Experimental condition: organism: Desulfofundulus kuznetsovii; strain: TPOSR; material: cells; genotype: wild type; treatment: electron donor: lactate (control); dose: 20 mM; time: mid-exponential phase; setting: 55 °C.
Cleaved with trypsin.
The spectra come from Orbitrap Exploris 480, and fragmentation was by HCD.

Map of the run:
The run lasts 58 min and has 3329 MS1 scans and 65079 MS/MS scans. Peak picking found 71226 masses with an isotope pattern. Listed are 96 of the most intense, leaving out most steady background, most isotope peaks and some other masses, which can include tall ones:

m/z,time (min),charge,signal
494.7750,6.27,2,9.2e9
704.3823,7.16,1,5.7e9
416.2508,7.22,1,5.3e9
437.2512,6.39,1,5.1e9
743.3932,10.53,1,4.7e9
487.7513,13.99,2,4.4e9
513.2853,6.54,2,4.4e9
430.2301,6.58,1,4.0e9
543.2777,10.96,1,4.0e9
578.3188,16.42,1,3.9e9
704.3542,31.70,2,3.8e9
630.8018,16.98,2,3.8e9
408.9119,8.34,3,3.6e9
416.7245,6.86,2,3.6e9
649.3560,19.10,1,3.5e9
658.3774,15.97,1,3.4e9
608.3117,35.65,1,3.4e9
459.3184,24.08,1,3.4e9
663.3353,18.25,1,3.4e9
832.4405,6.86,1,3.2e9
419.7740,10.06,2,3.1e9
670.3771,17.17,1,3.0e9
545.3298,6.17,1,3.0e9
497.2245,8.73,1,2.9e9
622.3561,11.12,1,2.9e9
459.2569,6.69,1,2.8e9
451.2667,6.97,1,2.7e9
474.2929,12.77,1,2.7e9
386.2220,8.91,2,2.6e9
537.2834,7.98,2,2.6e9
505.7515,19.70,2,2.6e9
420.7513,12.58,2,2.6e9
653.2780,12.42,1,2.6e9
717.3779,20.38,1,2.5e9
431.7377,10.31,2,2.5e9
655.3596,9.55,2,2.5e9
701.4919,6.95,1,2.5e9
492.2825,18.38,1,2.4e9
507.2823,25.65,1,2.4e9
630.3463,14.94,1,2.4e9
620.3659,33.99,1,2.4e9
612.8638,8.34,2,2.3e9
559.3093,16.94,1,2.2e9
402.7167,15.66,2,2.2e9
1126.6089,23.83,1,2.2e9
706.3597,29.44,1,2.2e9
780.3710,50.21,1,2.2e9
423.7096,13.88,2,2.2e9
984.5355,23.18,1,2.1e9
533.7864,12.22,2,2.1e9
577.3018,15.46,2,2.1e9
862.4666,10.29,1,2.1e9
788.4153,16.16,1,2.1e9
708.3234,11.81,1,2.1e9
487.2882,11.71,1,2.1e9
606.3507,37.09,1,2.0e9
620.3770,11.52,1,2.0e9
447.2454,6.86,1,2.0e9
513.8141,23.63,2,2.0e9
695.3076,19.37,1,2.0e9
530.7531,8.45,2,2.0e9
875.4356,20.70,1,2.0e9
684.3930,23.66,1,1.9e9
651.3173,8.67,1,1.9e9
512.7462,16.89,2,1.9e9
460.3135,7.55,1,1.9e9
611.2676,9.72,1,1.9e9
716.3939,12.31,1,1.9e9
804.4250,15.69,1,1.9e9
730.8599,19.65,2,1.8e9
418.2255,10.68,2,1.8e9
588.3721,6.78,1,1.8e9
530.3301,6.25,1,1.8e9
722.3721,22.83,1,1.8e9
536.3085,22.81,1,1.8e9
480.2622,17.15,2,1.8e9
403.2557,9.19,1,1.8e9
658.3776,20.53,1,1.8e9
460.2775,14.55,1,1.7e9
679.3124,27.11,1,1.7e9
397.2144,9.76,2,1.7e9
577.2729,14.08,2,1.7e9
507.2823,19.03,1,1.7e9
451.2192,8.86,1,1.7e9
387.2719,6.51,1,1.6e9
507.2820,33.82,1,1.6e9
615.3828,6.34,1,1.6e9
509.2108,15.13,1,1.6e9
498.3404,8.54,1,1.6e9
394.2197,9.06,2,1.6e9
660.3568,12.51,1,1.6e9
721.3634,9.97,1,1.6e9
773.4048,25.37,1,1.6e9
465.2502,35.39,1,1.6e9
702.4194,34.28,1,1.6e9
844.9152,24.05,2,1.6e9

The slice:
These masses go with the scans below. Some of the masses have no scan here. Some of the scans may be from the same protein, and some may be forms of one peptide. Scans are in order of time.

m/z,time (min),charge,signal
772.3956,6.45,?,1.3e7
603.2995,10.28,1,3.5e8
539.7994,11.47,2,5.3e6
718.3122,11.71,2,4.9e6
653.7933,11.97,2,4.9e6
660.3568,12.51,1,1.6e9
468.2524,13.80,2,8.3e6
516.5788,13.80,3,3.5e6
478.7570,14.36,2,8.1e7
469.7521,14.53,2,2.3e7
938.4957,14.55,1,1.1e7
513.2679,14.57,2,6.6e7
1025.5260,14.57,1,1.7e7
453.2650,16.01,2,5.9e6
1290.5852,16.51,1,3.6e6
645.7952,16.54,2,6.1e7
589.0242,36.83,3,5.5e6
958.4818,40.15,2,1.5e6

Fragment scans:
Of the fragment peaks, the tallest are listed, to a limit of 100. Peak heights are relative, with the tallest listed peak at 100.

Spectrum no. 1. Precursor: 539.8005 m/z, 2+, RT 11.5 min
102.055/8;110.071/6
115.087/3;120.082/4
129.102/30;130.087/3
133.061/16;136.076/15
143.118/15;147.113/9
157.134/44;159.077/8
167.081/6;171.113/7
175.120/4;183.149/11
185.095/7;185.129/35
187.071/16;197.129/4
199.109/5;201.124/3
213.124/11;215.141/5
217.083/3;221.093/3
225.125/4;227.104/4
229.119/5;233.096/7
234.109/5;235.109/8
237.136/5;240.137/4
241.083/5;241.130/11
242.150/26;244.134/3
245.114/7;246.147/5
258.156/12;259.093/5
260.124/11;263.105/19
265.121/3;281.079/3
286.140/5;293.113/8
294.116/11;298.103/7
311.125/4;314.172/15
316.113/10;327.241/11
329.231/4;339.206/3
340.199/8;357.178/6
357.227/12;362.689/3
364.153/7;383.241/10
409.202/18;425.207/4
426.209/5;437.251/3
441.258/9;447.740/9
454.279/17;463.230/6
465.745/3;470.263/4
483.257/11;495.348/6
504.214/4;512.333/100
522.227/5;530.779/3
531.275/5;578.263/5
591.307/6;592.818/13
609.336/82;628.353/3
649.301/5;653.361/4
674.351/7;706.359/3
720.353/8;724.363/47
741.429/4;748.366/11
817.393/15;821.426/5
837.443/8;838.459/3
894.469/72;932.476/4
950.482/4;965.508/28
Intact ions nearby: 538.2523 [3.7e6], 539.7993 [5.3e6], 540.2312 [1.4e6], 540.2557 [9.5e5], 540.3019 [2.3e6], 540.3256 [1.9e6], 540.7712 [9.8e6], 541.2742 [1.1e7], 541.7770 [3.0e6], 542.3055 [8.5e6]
Identified fragments:
102.055	imm(E)
110.071	imm(H)
129.102	y(1)-H2O
130.087	y(1)-NH3
147.113	y(1)
157.134	a(2)
185.129	b(2)
242.150	b(3)
286.140	internal-GID
357.178	internal-AGID
362.689	y(6)++
383.241	y(3)
447.740	y(8)++
463.230	internal-PEHV
470.263	b(5)
483.257	y(9)++
609.336	y(5)
706.359	y(6)-H2O
724.363	y(6)
837.443	y(7)
894.469	y(8)
965.508	y(9)
Best match: LAGIDPEHVK [95%]
From: Probable nicotinate-nucleotide adenylyltransferase (nadD, A0A1M4WX32, Desulfofundulus australicus)

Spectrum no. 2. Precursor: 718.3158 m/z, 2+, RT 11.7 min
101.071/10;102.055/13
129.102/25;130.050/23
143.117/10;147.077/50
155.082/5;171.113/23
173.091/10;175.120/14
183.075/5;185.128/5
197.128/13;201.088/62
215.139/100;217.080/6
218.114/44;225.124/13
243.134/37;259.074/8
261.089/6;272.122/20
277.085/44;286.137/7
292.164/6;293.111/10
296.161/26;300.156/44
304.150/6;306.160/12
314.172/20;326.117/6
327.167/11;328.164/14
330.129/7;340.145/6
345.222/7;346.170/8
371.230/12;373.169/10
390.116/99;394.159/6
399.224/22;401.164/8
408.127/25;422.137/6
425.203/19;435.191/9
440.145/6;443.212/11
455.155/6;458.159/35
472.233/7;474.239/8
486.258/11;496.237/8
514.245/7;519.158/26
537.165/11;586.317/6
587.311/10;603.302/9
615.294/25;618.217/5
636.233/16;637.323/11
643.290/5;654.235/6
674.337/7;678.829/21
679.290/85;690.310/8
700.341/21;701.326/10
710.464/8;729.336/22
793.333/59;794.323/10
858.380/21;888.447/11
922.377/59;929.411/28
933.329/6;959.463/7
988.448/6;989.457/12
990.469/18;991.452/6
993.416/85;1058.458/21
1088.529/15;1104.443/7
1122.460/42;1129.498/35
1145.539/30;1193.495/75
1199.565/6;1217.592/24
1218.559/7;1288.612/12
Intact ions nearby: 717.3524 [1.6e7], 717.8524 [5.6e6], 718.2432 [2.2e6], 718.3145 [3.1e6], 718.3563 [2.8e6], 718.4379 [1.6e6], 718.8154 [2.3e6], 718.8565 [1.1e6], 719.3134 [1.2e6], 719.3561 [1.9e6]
Identified fragments:
102.055	a(1)
175.120	y(1)
215.139	a(2)
225.124	b(2)-H2O
243.134	b(2)
272.122	internal-AEA
296.161	b(3)-H2O
306.160	y(2)
314.172	b(3)
330.129	internal-EAE
390.116	internal-M(+15.99)EM-H2O
401.164	internal-AEAE
408.127	internal-M(+15.99)EM
425.203	b(4)-H2O
443.212	b(4)
486.258	a(5)
496.237	b(5)-H2O
514.245	b(5)
615.294	y(5)-CH4SO
643.290	b(6)
679.290	y(5)
729.336	y(6)-CH4SO
793.333	y(6)
858.380	y(7)-CH4SO
922.377	y(7)
929.411	y(8)-CH4SO
993.416	y(8)
1058.458	y(9)-CH4SO
1104.443	y(9)-H2O
1122.460	y(9)
1129.498	y(10)-CH4SO
1193.495	y(10)
Best match: EIAEAENPM(+15.99)EMR [85%]; or EIAEAENPMEM(+15.99)R [10%]
Same sequence; the site is what is uncertain.
From: Propionyl-CoA carboxylase beta chain (SAMN02745218_00346, A0A1M4TYF0, Desulfofundulus australicus)

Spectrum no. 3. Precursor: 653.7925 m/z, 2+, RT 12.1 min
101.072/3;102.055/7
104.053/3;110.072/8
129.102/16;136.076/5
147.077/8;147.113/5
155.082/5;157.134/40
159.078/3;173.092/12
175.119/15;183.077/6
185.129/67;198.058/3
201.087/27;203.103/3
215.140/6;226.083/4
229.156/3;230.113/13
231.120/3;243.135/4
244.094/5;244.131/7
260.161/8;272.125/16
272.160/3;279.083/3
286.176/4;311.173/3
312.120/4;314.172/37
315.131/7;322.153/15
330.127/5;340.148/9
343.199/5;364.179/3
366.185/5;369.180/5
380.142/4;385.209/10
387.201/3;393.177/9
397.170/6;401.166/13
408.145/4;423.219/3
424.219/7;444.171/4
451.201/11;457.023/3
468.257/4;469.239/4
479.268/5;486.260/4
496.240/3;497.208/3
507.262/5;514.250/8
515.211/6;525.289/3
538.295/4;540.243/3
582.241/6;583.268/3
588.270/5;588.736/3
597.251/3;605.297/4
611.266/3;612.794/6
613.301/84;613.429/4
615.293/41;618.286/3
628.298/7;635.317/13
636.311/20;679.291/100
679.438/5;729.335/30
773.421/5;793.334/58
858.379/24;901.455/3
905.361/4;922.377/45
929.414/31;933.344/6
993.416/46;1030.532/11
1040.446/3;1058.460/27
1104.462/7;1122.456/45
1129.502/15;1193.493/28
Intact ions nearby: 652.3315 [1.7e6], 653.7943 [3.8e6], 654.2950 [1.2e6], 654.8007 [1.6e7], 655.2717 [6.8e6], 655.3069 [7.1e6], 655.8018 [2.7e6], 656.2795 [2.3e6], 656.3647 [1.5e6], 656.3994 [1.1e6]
Against scan 2, the neutral mass is about 129.05 Da lighter. Shared peaks include scan 2's y(1), y(5), y(6), y(7), y(8), y(9) and y(10). Shifted by that mass: that scan's b(3) to 185.129 (b(2) here), b(4) to 314.172 (b(3) here), b(5) to 385.209 (b(4) here), b(6) to 514.250 (b(5) here).
Identified fragments:
102.055	imm(E)
104.053	imm(M)
157.134	a(2)
173.092	internal-AE-CO
175.119	y(1)
183.077	internal-AE-H2O
185.129	b(2)
201.087	internal-AE
226.083	internal-EN-H2O
244.094	internal-EN
272.125	internal-AEA
286.176	a(3)
312.120	internal-EAE-H2O
314.172	b(3)
315.131	internal-AEN
322.153	y(2)
330.127	internal-EAE
340.148	y(5)++
385.209	b(4)
387.201	y(3)-CH4SO
397.170	y(6)++
401.166	internal-AEAE
444.171	internal-EAEN
451.201	y(3)
486.260	a(5)
496.240	b(5)-H2O
497.208	y(8)++
514.250	b(5)
582.241	y(4)
588.736	y(10)-NH3++
597.251	y(10)++
611.266	b(6)-NH3
615.293	y(5)-CH4SO
628.298	b(6)
679.291	y(5)
729.335	y(6)-CH4SO
793.334	y(6)
858.379	y(7)-CH4SO
922.377	y(7)
929.414	y(8)-CH4SO
993.416	y(8)
1058.460	y(9)-CH4SO
1122.456	y(9)
1129.502	y(10)-CH4SO
1193.493	y(10)
Best match: IAEAENPMEM(+15.99)R [98%]
From: Propionyl-CoA carboxylase beta chain (SAMN02745218_00346, A0A1M4TYF0, Desulfofundulus australicus)

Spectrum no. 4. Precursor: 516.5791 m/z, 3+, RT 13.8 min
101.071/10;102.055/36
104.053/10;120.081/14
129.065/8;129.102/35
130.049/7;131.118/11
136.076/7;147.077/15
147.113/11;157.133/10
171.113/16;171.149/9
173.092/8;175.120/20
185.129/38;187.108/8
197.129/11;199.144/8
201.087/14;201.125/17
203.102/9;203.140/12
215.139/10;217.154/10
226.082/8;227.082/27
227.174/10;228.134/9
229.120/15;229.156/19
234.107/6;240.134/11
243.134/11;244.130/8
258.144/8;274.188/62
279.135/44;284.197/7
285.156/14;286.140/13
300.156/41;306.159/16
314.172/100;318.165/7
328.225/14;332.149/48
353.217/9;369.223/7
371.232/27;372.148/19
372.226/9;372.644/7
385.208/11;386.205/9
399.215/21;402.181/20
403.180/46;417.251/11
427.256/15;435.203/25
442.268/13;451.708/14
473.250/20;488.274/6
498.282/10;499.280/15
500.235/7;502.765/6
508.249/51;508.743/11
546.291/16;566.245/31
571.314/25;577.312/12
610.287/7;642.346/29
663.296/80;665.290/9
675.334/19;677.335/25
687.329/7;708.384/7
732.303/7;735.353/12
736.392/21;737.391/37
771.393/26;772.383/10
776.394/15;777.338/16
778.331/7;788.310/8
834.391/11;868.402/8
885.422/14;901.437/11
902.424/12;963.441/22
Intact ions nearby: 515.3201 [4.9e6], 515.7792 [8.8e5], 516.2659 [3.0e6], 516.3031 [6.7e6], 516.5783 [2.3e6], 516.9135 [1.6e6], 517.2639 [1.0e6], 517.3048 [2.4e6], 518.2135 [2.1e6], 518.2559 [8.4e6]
Identified fragments:
102.055	imm(E)
104.053	imm(M)
175.120	y(1)
240.134	b(2)-H2O
258.144	b(2)
306.159	y(2)
314.172	internal-EIA
332.149	y(5)++
353.217	b(3)-H2O
371.232	b(3)
385.208	internal-IAEA
386.205	b(7)++
435.203	y(3)
442.268	b(4)
566.245	y(4)
571.314	b(5)
642.346	b(6)
663.296	y(5)
771.393	b(7)
777.338	y(6)
868.402	b(8)-NH3
885.422	b(8)
Best match: KEIAEAENPMEMR [99%]
From: Propionyl-CoA carboxylase beta chain (SAMN02745218_00346, A0A1M4TYF0, Desulfofundulus australicus)

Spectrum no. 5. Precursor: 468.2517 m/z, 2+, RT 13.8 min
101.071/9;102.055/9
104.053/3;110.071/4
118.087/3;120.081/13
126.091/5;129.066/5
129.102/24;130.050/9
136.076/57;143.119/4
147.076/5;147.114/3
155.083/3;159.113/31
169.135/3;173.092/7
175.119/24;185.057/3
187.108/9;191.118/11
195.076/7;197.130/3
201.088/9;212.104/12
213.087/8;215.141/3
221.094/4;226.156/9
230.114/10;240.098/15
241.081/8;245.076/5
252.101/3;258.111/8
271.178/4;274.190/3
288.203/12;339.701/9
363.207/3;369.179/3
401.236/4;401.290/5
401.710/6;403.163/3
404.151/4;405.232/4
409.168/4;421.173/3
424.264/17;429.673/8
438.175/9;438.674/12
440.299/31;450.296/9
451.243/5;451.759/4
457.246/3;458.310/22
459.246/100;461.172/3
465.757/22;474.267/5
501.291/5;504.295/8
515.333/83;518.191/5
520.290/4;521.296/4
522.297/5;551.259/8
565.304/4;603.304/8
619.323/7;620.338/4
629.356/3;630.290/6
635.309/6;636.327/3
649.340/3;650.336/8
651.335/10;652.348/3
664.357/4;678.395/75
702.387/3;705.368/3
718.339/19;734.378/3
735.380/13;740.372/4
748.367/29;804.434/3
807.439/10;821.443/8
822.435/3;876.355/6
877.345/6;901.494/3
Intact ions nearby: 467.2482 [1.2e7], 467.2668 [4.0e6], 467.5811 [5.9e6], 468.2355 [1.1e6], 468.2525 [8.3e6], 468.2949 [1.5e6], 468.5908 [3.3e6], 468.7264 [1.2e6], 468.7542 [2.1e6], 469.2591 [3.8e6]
Identified fragments:
101.071	a(1)
102.055	imm(E)
136.076	imm(Y)
175.119	y(1)
221.094	internal-YG
230.114	a(2)
240.098	b(2)-H2O
241.081	b(2)-NH3
258.111	b(2)
271.178	y(2)-NH3
288.203	y(2)
339.701	y(6)++
401.290	y(3)
403.163	b(3)-H2O
404.151	b(3)-NH3
421.173	b(3)
440.299	y(4)-H2O
458.310	y(4)
459.246	prec-H2O++
461.172	b(4)-NH3
515.333	y(5)
518.191	b(5)-NH3
630.290	b(6)-H2O
678.395	y(6)
807.439	y(7)
Best match: QEYGGIIR [99%]
From: Propionyl-CoA carboxylase beta chain (SAMN02745218_00346, A0A1M4TYF0, Desulfofundulus australicus)

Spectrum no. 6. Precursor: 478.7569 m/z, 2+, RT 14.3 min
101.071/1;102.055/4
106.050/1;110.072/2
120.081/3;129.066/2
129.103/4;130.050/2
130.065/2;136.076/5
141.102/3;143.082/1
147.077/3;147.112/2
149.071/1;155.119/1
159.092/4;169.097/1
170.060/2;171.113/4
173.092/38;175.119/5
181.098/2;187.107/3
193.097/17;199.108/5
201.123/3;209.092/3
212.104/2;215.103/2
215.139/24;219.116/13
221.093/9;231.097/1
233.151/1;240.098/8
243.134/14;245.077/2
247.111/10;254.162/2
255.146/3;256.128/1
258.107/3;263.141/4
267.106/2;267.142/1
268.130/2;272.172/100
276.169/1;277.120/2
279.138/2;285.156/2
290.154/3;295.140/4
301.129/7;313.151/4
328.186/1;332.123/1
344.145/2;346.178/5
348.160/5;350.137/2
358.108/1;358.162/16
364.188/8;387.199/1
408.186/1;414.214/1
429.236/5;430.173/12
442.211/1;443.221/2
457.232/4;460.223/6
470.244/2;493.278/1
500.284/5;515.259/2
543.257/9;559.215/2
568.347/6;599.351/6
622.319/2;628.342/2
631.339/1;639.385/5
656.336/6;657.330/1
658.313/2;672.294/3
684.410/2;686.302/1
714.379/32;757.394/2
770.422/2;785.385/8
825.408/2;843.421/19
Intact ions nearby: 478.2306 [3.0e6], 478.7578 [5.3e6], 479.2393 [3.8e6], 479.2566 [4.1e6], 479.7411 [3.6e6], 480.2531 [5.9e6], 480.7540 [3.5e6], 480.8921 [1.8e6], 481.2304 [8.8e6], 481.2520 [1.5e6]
Identified fragments:
102.055	imm(E)
175.119	y(1)
187.107	internal-DV-CO
215.103	internal-DV
215.139	a(2)
243.134	b(2)
245.077	internal-ED
254.162	y(2)-H2O
255.146	y(2)-NH3
272.172	y(2)
328.186	internal-DVI
344.145	internal-EDV
358.162	b(3)
387.199	y(3)
429.236	a(4)
457.232	b(4)
470.244	prec-NH3++
500.284	y(4)
599.351	y(5)
714.379	y(6)
825.408	y(7)-H2O
843.421	y(7)
Best match: IEDVIDPR [99%]
From: Propionyl-CoA carboxylase beta chain (SAMN02745218_00346, A0A1M4TYF0, Desulfofundulus australicus)

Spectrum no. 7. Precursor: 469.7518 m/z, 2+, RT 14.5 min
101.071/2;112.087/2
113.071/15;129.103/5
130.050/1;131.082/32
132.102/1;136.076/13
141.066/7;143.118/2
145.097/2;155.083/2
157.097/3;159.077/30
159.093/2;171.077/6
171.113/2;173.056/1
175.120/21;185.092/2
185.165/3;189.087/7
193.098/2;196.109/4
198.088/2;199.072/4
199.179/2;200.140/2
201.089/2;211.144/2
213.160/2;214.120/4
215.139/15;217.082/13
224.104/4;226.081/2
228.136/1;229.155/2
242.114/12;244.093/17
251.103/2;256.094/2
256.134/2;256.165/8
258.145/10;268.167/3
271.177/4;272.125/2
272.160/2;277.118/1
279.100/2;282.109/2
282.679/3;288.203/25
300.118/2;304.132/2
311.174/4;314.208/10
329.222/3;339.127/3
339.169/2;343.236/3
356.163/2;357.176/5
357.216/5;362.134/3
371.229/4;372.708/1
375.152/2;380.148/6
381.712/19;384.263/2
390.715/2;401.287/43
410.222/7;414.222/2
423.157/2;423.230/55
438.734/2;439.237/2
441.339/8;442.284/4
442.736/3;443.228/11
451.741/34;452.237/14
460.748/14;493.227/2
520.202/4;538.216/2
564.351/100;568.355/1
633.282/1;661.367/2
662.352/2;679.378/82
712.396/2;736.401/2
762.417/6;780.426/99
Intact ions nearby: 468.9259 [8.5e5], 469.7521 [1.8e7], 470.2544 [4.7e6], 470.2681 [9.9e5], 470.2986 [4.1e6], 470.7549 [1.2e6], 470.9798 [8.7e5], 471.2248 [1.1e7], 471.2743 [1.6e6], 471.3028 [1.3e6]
Identified fragments:
112.087	imm(R-NH3)
131.082	a(2)
136.076	imm(Y)
141.066	b(2)-H2O
159.077	b(2)
175.120	y(1)
189.087	internal-TD-CO
199.072	internal-TD-H2O
217.082	internal-TD
242.114	b(3)-H2O
251.103	internal-DY-CO
271.177	y(2)-NH3
279.100	internal-DY
282.679	y(4)++
288.203	y(2)
362.134	internal-TDY-H2O
375.152	b(4)
380.148	internal-TDY
381.712	y(6)-H2O++
384.263	y(3)-NH3
390.715	y(6)++
401.287	y(3)
460.748	prec-H2O++
493.227	internal-TDYI
520.202	b(5)-H2O
538.216	b(5)
564.351	y(4)
661.367	y(5)-H2O
662.352	y(5)-NH3
679.378	y(5)
762.417	y(6)-H2O
780.426	y(6)
Best match: GTTDYIIR [99%]
From: Protein-export membrane protein SecF (secF, A0A1M6H7T1, Desulfofundulus thermosubterraneus)

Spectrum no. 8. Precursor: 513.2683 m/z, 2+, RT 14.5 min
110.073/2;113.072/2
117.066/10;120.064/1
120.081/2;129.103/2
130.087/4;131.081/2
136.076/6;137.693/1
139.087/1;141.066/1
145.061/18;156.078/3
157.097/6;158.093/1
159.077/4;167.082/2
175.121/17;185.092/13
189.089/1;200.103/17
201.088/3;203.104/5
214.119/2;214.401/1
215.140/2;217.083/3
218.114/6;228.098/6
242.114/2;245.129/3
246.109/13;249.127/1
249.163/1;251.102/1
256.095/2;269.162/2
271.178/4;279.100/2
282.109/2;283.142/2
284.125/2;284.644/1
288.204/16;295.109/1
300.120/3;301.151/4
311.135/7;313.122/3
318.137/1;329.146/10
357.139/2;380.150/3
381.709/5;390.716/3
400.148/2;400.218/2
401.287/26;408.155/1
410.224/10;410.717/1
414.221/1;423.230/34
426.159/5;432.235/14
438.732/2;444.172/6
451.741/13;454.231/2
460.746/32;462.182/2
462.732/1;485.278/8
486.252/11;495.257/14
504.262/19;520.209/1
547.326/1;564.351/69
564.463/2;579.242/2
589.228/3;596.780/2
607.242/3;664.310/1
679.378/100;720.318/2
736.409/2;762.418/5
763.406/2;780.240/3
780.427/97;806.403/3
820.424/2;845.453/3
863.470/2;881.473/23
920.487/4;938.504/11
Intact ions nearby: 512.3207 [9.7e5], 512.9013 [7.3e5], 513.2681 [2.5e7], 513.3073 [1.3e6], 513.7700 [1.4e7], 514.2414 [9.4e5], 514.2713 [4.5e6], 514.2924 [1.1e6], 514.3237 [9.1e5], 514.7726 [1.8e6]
Relative to scan 7, this peptide measures about 87.03 Da heavier. Shared peaks include that scan's y(1), y(2), y(3), y(4), y(5), y(6) and y(6)++. Moved by the same mass: scan 7's b(2) to 246.109 (b(3) here), b(4) to 462.182 (b(5) here).
Identified fragments:
117.066	a(2)
131.081	internal-GT-CO
136.076	imm(Y)
141.066	internal-GT-H2O
145.061	b(2)
158.093	y(1)-NH3
159.077	internal-GT
175.121	y(1)
185.092	internal-TT-H2O
203.104	internal-TT
217.083	internal-TD
218.114	a(3)
228.098	b(3)-H2O
246.109	b(3)
251.102	internal-DY-CO
271.178	y(2)-NH3
279.100	internal-DY
288.204	y(2)
329.146	b(4)-H2O
381.709	y(6)-H2O++
390.716	y(6)++
401.287	y(3)
432.235	y(7)-H2O++
444.172	b(5)-H2O
460.746	y(8)-H2O++
462.182	b(5)
504.262	prec-H2O++
547.326	y(4)-NH3
564.351	y(4)
607.242	b(6)-H2O
679.378	y(5)
720.318	b(7)-H2O
762.418	y(6)-H2O
763.406	y(6)-NH3
780.427	y(6)
863.470	y(7)-H2O
881.473	y(7)
920.487	y(8)-H2O
Best match: SGTTDYIIR [99%]
From: Protein-export membrane protein SecF (secF, A0A1M6H7T1, Desulfofundulus thermosubterraneus)

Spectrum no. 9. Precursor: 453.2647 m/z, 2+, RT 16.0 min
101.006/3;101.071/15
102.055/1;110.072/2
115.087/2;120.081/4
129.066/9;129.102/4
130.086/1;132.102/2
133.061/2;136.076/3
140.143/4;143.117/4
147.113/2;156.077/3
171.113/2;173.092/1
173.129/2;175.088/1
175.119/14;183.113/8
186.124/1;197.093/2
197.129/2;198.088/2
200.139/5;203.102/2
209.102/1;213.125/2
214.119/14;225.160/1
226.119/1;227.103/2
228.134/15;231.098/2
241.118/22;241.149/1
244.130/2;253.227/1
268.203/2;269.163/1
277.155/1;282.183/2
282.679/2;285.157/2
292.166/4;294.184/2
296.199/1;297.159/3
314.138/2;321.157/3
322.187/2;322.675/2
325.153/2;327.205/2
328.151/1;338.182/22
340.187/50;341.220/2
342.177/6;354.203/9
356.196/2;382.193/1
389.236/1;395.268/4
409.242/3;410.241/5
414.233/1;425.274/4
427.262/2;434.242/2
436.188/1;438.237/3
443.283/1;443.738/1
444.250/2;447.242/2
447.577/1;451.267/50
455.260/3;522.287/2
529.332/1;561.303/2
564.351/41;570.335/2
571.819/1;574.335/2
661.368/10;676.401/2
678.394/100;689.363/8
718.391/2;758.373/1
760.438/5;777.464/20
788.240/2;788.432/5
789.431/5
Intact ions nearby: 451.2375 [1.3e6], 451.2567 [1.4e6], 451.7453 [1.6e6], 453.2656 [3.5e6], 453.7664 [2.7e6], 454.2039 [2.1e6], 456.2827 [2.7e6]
Identified fragments:
101.071	a(2)
129.066	b(2)
136.076	imm(Y)
143.117	internal-AV-CO
171.113	internal-AV
175.119	y(1)
186.124	internal-VN-CO
200.139	a(3)
214.119	internal-VN
228.134	b(3)
277.155	internal-IY
282.679	y(4)++
285.157	internal-AVN
321.157	y(2)-NH3
325.153	b(4)-NH3
327.205	internal-VNI
338.182	y(2)
341.220	internal-NII
342.177	b(4)
389.236	y(6)++
434.242	y(3)-NH3
438.237	b(5)-NH3
451.267	y(3)
455.260	b(5)
564.351	y(4)
661.368	y(5)-NH3
678.394	y(5)
760.438	y(6)-NH3
777.464	y(6)
Best match: GAVNIIYR [99%]
From: Propionyl-CoA carboxylase beta chain (SAMN02745218_00346, A0A1M4TYF0, Desulfofundulus australicus)

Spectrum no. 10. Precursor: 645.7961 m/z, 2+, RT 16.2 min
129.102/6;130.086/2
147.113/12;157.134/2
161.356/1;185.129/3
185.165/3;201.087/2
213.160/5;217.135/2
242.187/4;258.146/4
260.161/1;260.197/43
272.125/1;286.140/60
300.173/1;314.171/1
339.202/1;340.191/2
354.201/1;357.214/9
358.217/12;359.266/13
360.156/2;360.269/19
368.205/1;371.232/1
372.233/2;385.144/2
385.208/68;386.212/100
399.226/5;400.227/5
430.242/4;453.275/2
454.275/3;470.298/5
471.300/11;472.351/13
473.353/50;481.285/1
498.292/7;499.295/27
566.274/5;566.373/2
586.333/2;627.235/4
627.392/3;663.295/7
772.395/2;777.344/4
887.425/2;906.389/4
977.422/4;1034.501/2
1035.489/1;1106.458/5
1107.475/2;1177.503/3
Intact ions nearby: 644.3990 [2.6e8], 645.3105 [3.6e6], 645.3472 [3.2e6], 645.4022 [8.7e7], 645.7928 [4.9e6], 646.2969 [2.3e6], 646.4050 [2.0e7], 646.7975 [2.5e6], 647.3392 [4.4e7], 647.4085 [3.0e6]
Relative to scan 3, this peptide measures about 15.99 Da lighter. The peaks in common include scan 3's b(2), b(3) and b(4). Moved by the same mass: that scan's y(5) to 663.295, y(6) to 777.344, y(7) to 906.389, y(8) to 977.422, y(9) to 1106.458.
Identified fragments:
157.134	a(2)
185.129	b(2)
314.171	b(3)
357.214	a(4)
385.208	b(4)
663.295	y(5)
777.344	y(6)
906.389	y(7)
977.422	y(8)
1106.458	y(9)
1177.503	y(10)
Best match: IAEAENPMEMR [98%]
From: Propionyl-CoA carboxylase beta chain (SAMN02745218_00346, A0A1M4TYF0, Desulfofundulus australicus)

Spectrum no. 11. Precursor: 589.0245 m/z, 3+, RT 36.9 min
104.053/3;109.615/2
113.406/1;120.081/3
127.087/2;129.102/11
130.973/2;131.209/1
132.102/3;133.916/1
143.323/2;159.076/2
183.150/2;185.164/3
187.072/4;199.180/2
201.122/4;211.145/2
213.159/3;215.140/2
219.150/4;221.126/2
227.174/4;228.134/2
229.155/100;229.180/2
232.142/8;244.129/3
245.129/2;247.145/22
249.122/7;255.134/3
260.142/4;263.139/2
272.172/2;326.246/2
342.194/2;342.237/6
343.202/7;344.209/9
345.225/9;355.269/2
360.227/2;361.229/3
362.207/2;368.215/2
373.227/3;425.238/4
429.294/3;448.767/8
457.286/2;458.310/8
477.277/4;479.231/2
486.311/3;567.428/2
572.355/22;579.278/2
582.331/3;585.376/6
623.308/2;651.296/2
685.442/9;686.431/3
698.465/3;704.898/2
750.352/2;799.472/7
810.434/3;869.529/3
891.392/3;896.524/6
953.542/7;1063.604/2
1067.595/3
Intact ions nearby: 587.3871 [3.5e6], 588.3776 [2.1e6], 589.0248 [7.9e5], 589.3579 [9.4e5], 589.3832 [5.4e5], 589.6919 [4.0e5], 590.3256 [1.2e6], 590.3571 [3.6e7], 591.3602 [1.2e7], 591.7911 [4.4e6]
Identified fragments:
104.053	imm(M)
232.142	y(2)
260.142	b(2)
326.246	internal-ILV
345.225	y(3)
355.269	internal-KIL
373.227	b(3)
448.767	y(8)++
458.310	y(4)
477.277	y(9)++
486.311	b(4)
572.355	y(5)
582.331	y(11)-NH3++
585.376	b(5)
685.442	y(6)
698.465	b(6)
799.472	y(7)
869.529	b(8)
896.524	y(8)
953.542	y(9)
1063.604	b(10)-NH3
1067.595	y(10)
Best match: MKILVLNGPNLNLLGR [99%]
From: 3-dehydroquinate dehydratase (aroQ, A0A1M6GI46, Desulfofundulus thermosubterraneus)

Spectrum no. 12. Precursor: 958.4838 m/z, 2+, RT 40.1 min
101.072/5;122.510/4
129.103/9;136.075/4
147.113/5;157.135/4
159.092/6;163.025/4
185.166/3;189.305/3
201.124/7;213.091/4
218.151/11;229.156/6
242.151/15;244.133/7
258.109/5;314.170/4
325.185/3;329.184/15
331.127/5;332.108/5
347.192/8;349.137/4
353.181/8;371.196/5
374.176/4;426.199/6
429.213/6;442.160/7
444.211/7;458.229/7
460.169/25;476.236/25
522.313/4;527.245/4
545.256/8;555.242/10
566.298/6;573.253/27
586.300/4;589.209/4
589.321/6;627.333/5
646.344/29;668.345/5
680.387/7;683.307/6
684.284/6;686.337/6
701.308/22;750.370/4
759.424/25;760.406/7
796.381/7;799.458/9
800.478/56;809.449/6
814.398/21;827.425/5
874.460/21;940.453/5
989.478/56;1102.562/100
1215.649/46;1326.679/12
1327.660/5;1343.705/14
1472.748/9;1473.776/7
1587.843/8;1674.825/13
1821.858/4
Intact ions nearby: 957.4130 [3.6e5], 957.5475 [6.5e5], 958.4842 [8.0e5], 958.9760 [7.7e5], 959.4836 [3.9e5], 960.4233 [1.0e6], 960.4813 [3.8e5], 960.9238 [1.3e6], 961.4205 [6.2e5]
Identified fragments:
101.072	a(2)
129.103	y(1)-H2O
147.113	y(1)
201.124	y(2)-NH3
218.151	y(2)
242.151	b(3)
258.109	internal-EQ
329.184	b(4)
332.108	internal-SDE
347.192	y(3)
353.181	internal-EQI-H2O
371.196	internal-EQI
426.199	b(5)-H2O
444.211	b(5)
458.229	y(4)-H2O
460.169	internal-SDEQ
476.236	y(4)
545.256	a(6)
555.242	b(6)-H2O
573.253	b(6)
589.321	y(5)
646.344	y(6)
683.307	b(7)-H2O
684.284	b(7)-NH3
701.308	b(7)
759.424	y(7)
796.381	b(8)-H2O
814.398	b(8)
874.460	y(8)
989.478	y(9)
1102.562	y(10)
1215.649	y(11)
1326.679	y(12)-NH3
1327.660	b(13)
1343.705	y(12)
1472.748	y(13)
1674.825	y(15)
Best match: GAISDEQILDDLGIEEAK [99%]
From: Polyribonucleotide nucleotidyltransferase (pnp, A0A1M6B5I4, Desulfofundulus thermosubterraneus)

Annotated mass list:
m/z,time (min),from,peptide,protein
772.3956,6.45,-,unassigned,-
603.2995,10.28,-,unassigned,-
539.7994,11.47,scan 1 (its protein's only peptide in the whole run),LAGIDPEHVK,nadD (rests on one peptide)
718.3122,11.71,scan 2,EIAEAENPM(+15.99)EMR (site uncertain),Propionyl-CoA carboxylase beta chain (A0A1M4TYF0)
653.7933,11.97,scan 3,IAEAENPMEM(+15.99)R,Propionyl-CoA carboxylase beta chain (A0A1M4TYF0)
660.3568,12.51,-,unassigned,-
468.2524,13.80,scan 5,QEYGGIIR,Propionyl-CoA carboxylase beta chain (A0A1M4TYF0)
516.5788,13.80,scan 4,KEIAEAENPMEMR,Propionyl-CoA carboxylase beta chain (A0A1M4TYF0)
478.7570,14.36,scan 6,IEDVIDPR,Propionyl-CoA carboxylase beta chain (A0A1M4TYF0)
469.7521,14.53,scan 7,GTTDYIIR,secF
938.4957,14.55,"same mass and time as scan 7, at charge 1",GTTDYIIR,secF
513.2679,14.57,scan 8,SGTTDYIIR,secF
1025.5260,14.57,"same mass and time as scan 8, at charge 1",SGTTDYIIR,secF
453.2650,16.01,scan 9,GAVNIIYR,Propionyl-CoA carboxylase beta chain (A0A1M4TYF0)
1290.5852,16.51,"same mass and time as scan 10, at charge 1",IAEAENPMEMR,Propionyl-CoA carboxylase beta chain (A0A1M4TYF0)
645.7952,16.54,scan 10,IAEAENPMEMR,Propionyl-CoA carboxylase beta chain (A0A1M4TYF0)
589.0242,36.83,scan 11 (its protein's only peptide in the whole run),MKILVLNGPNLNLLGR,aroQ (rests on one peptide)
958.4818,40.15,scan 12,GAISDEQILDDLGIEEAK,pnp

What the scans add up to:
- Scans 2, 3, 4, 5, 6, 9 and 10: 6 peptides of Propionyl-CoA carboxylase beta chain (SAMN02745218_00346, A0A1M4TYF0, Desulfofundulus australicus). These scans cover residues 367-374, 431-451 and 474-481 of its 511 residues.
- Scans 7 and 8: 2 peptides of Protein-export membrane protein SecF (secF, A0A1M6H7T1, Desulfofundulus thermosubterraneus). These scans cover residues 73-81 of its 291 residues.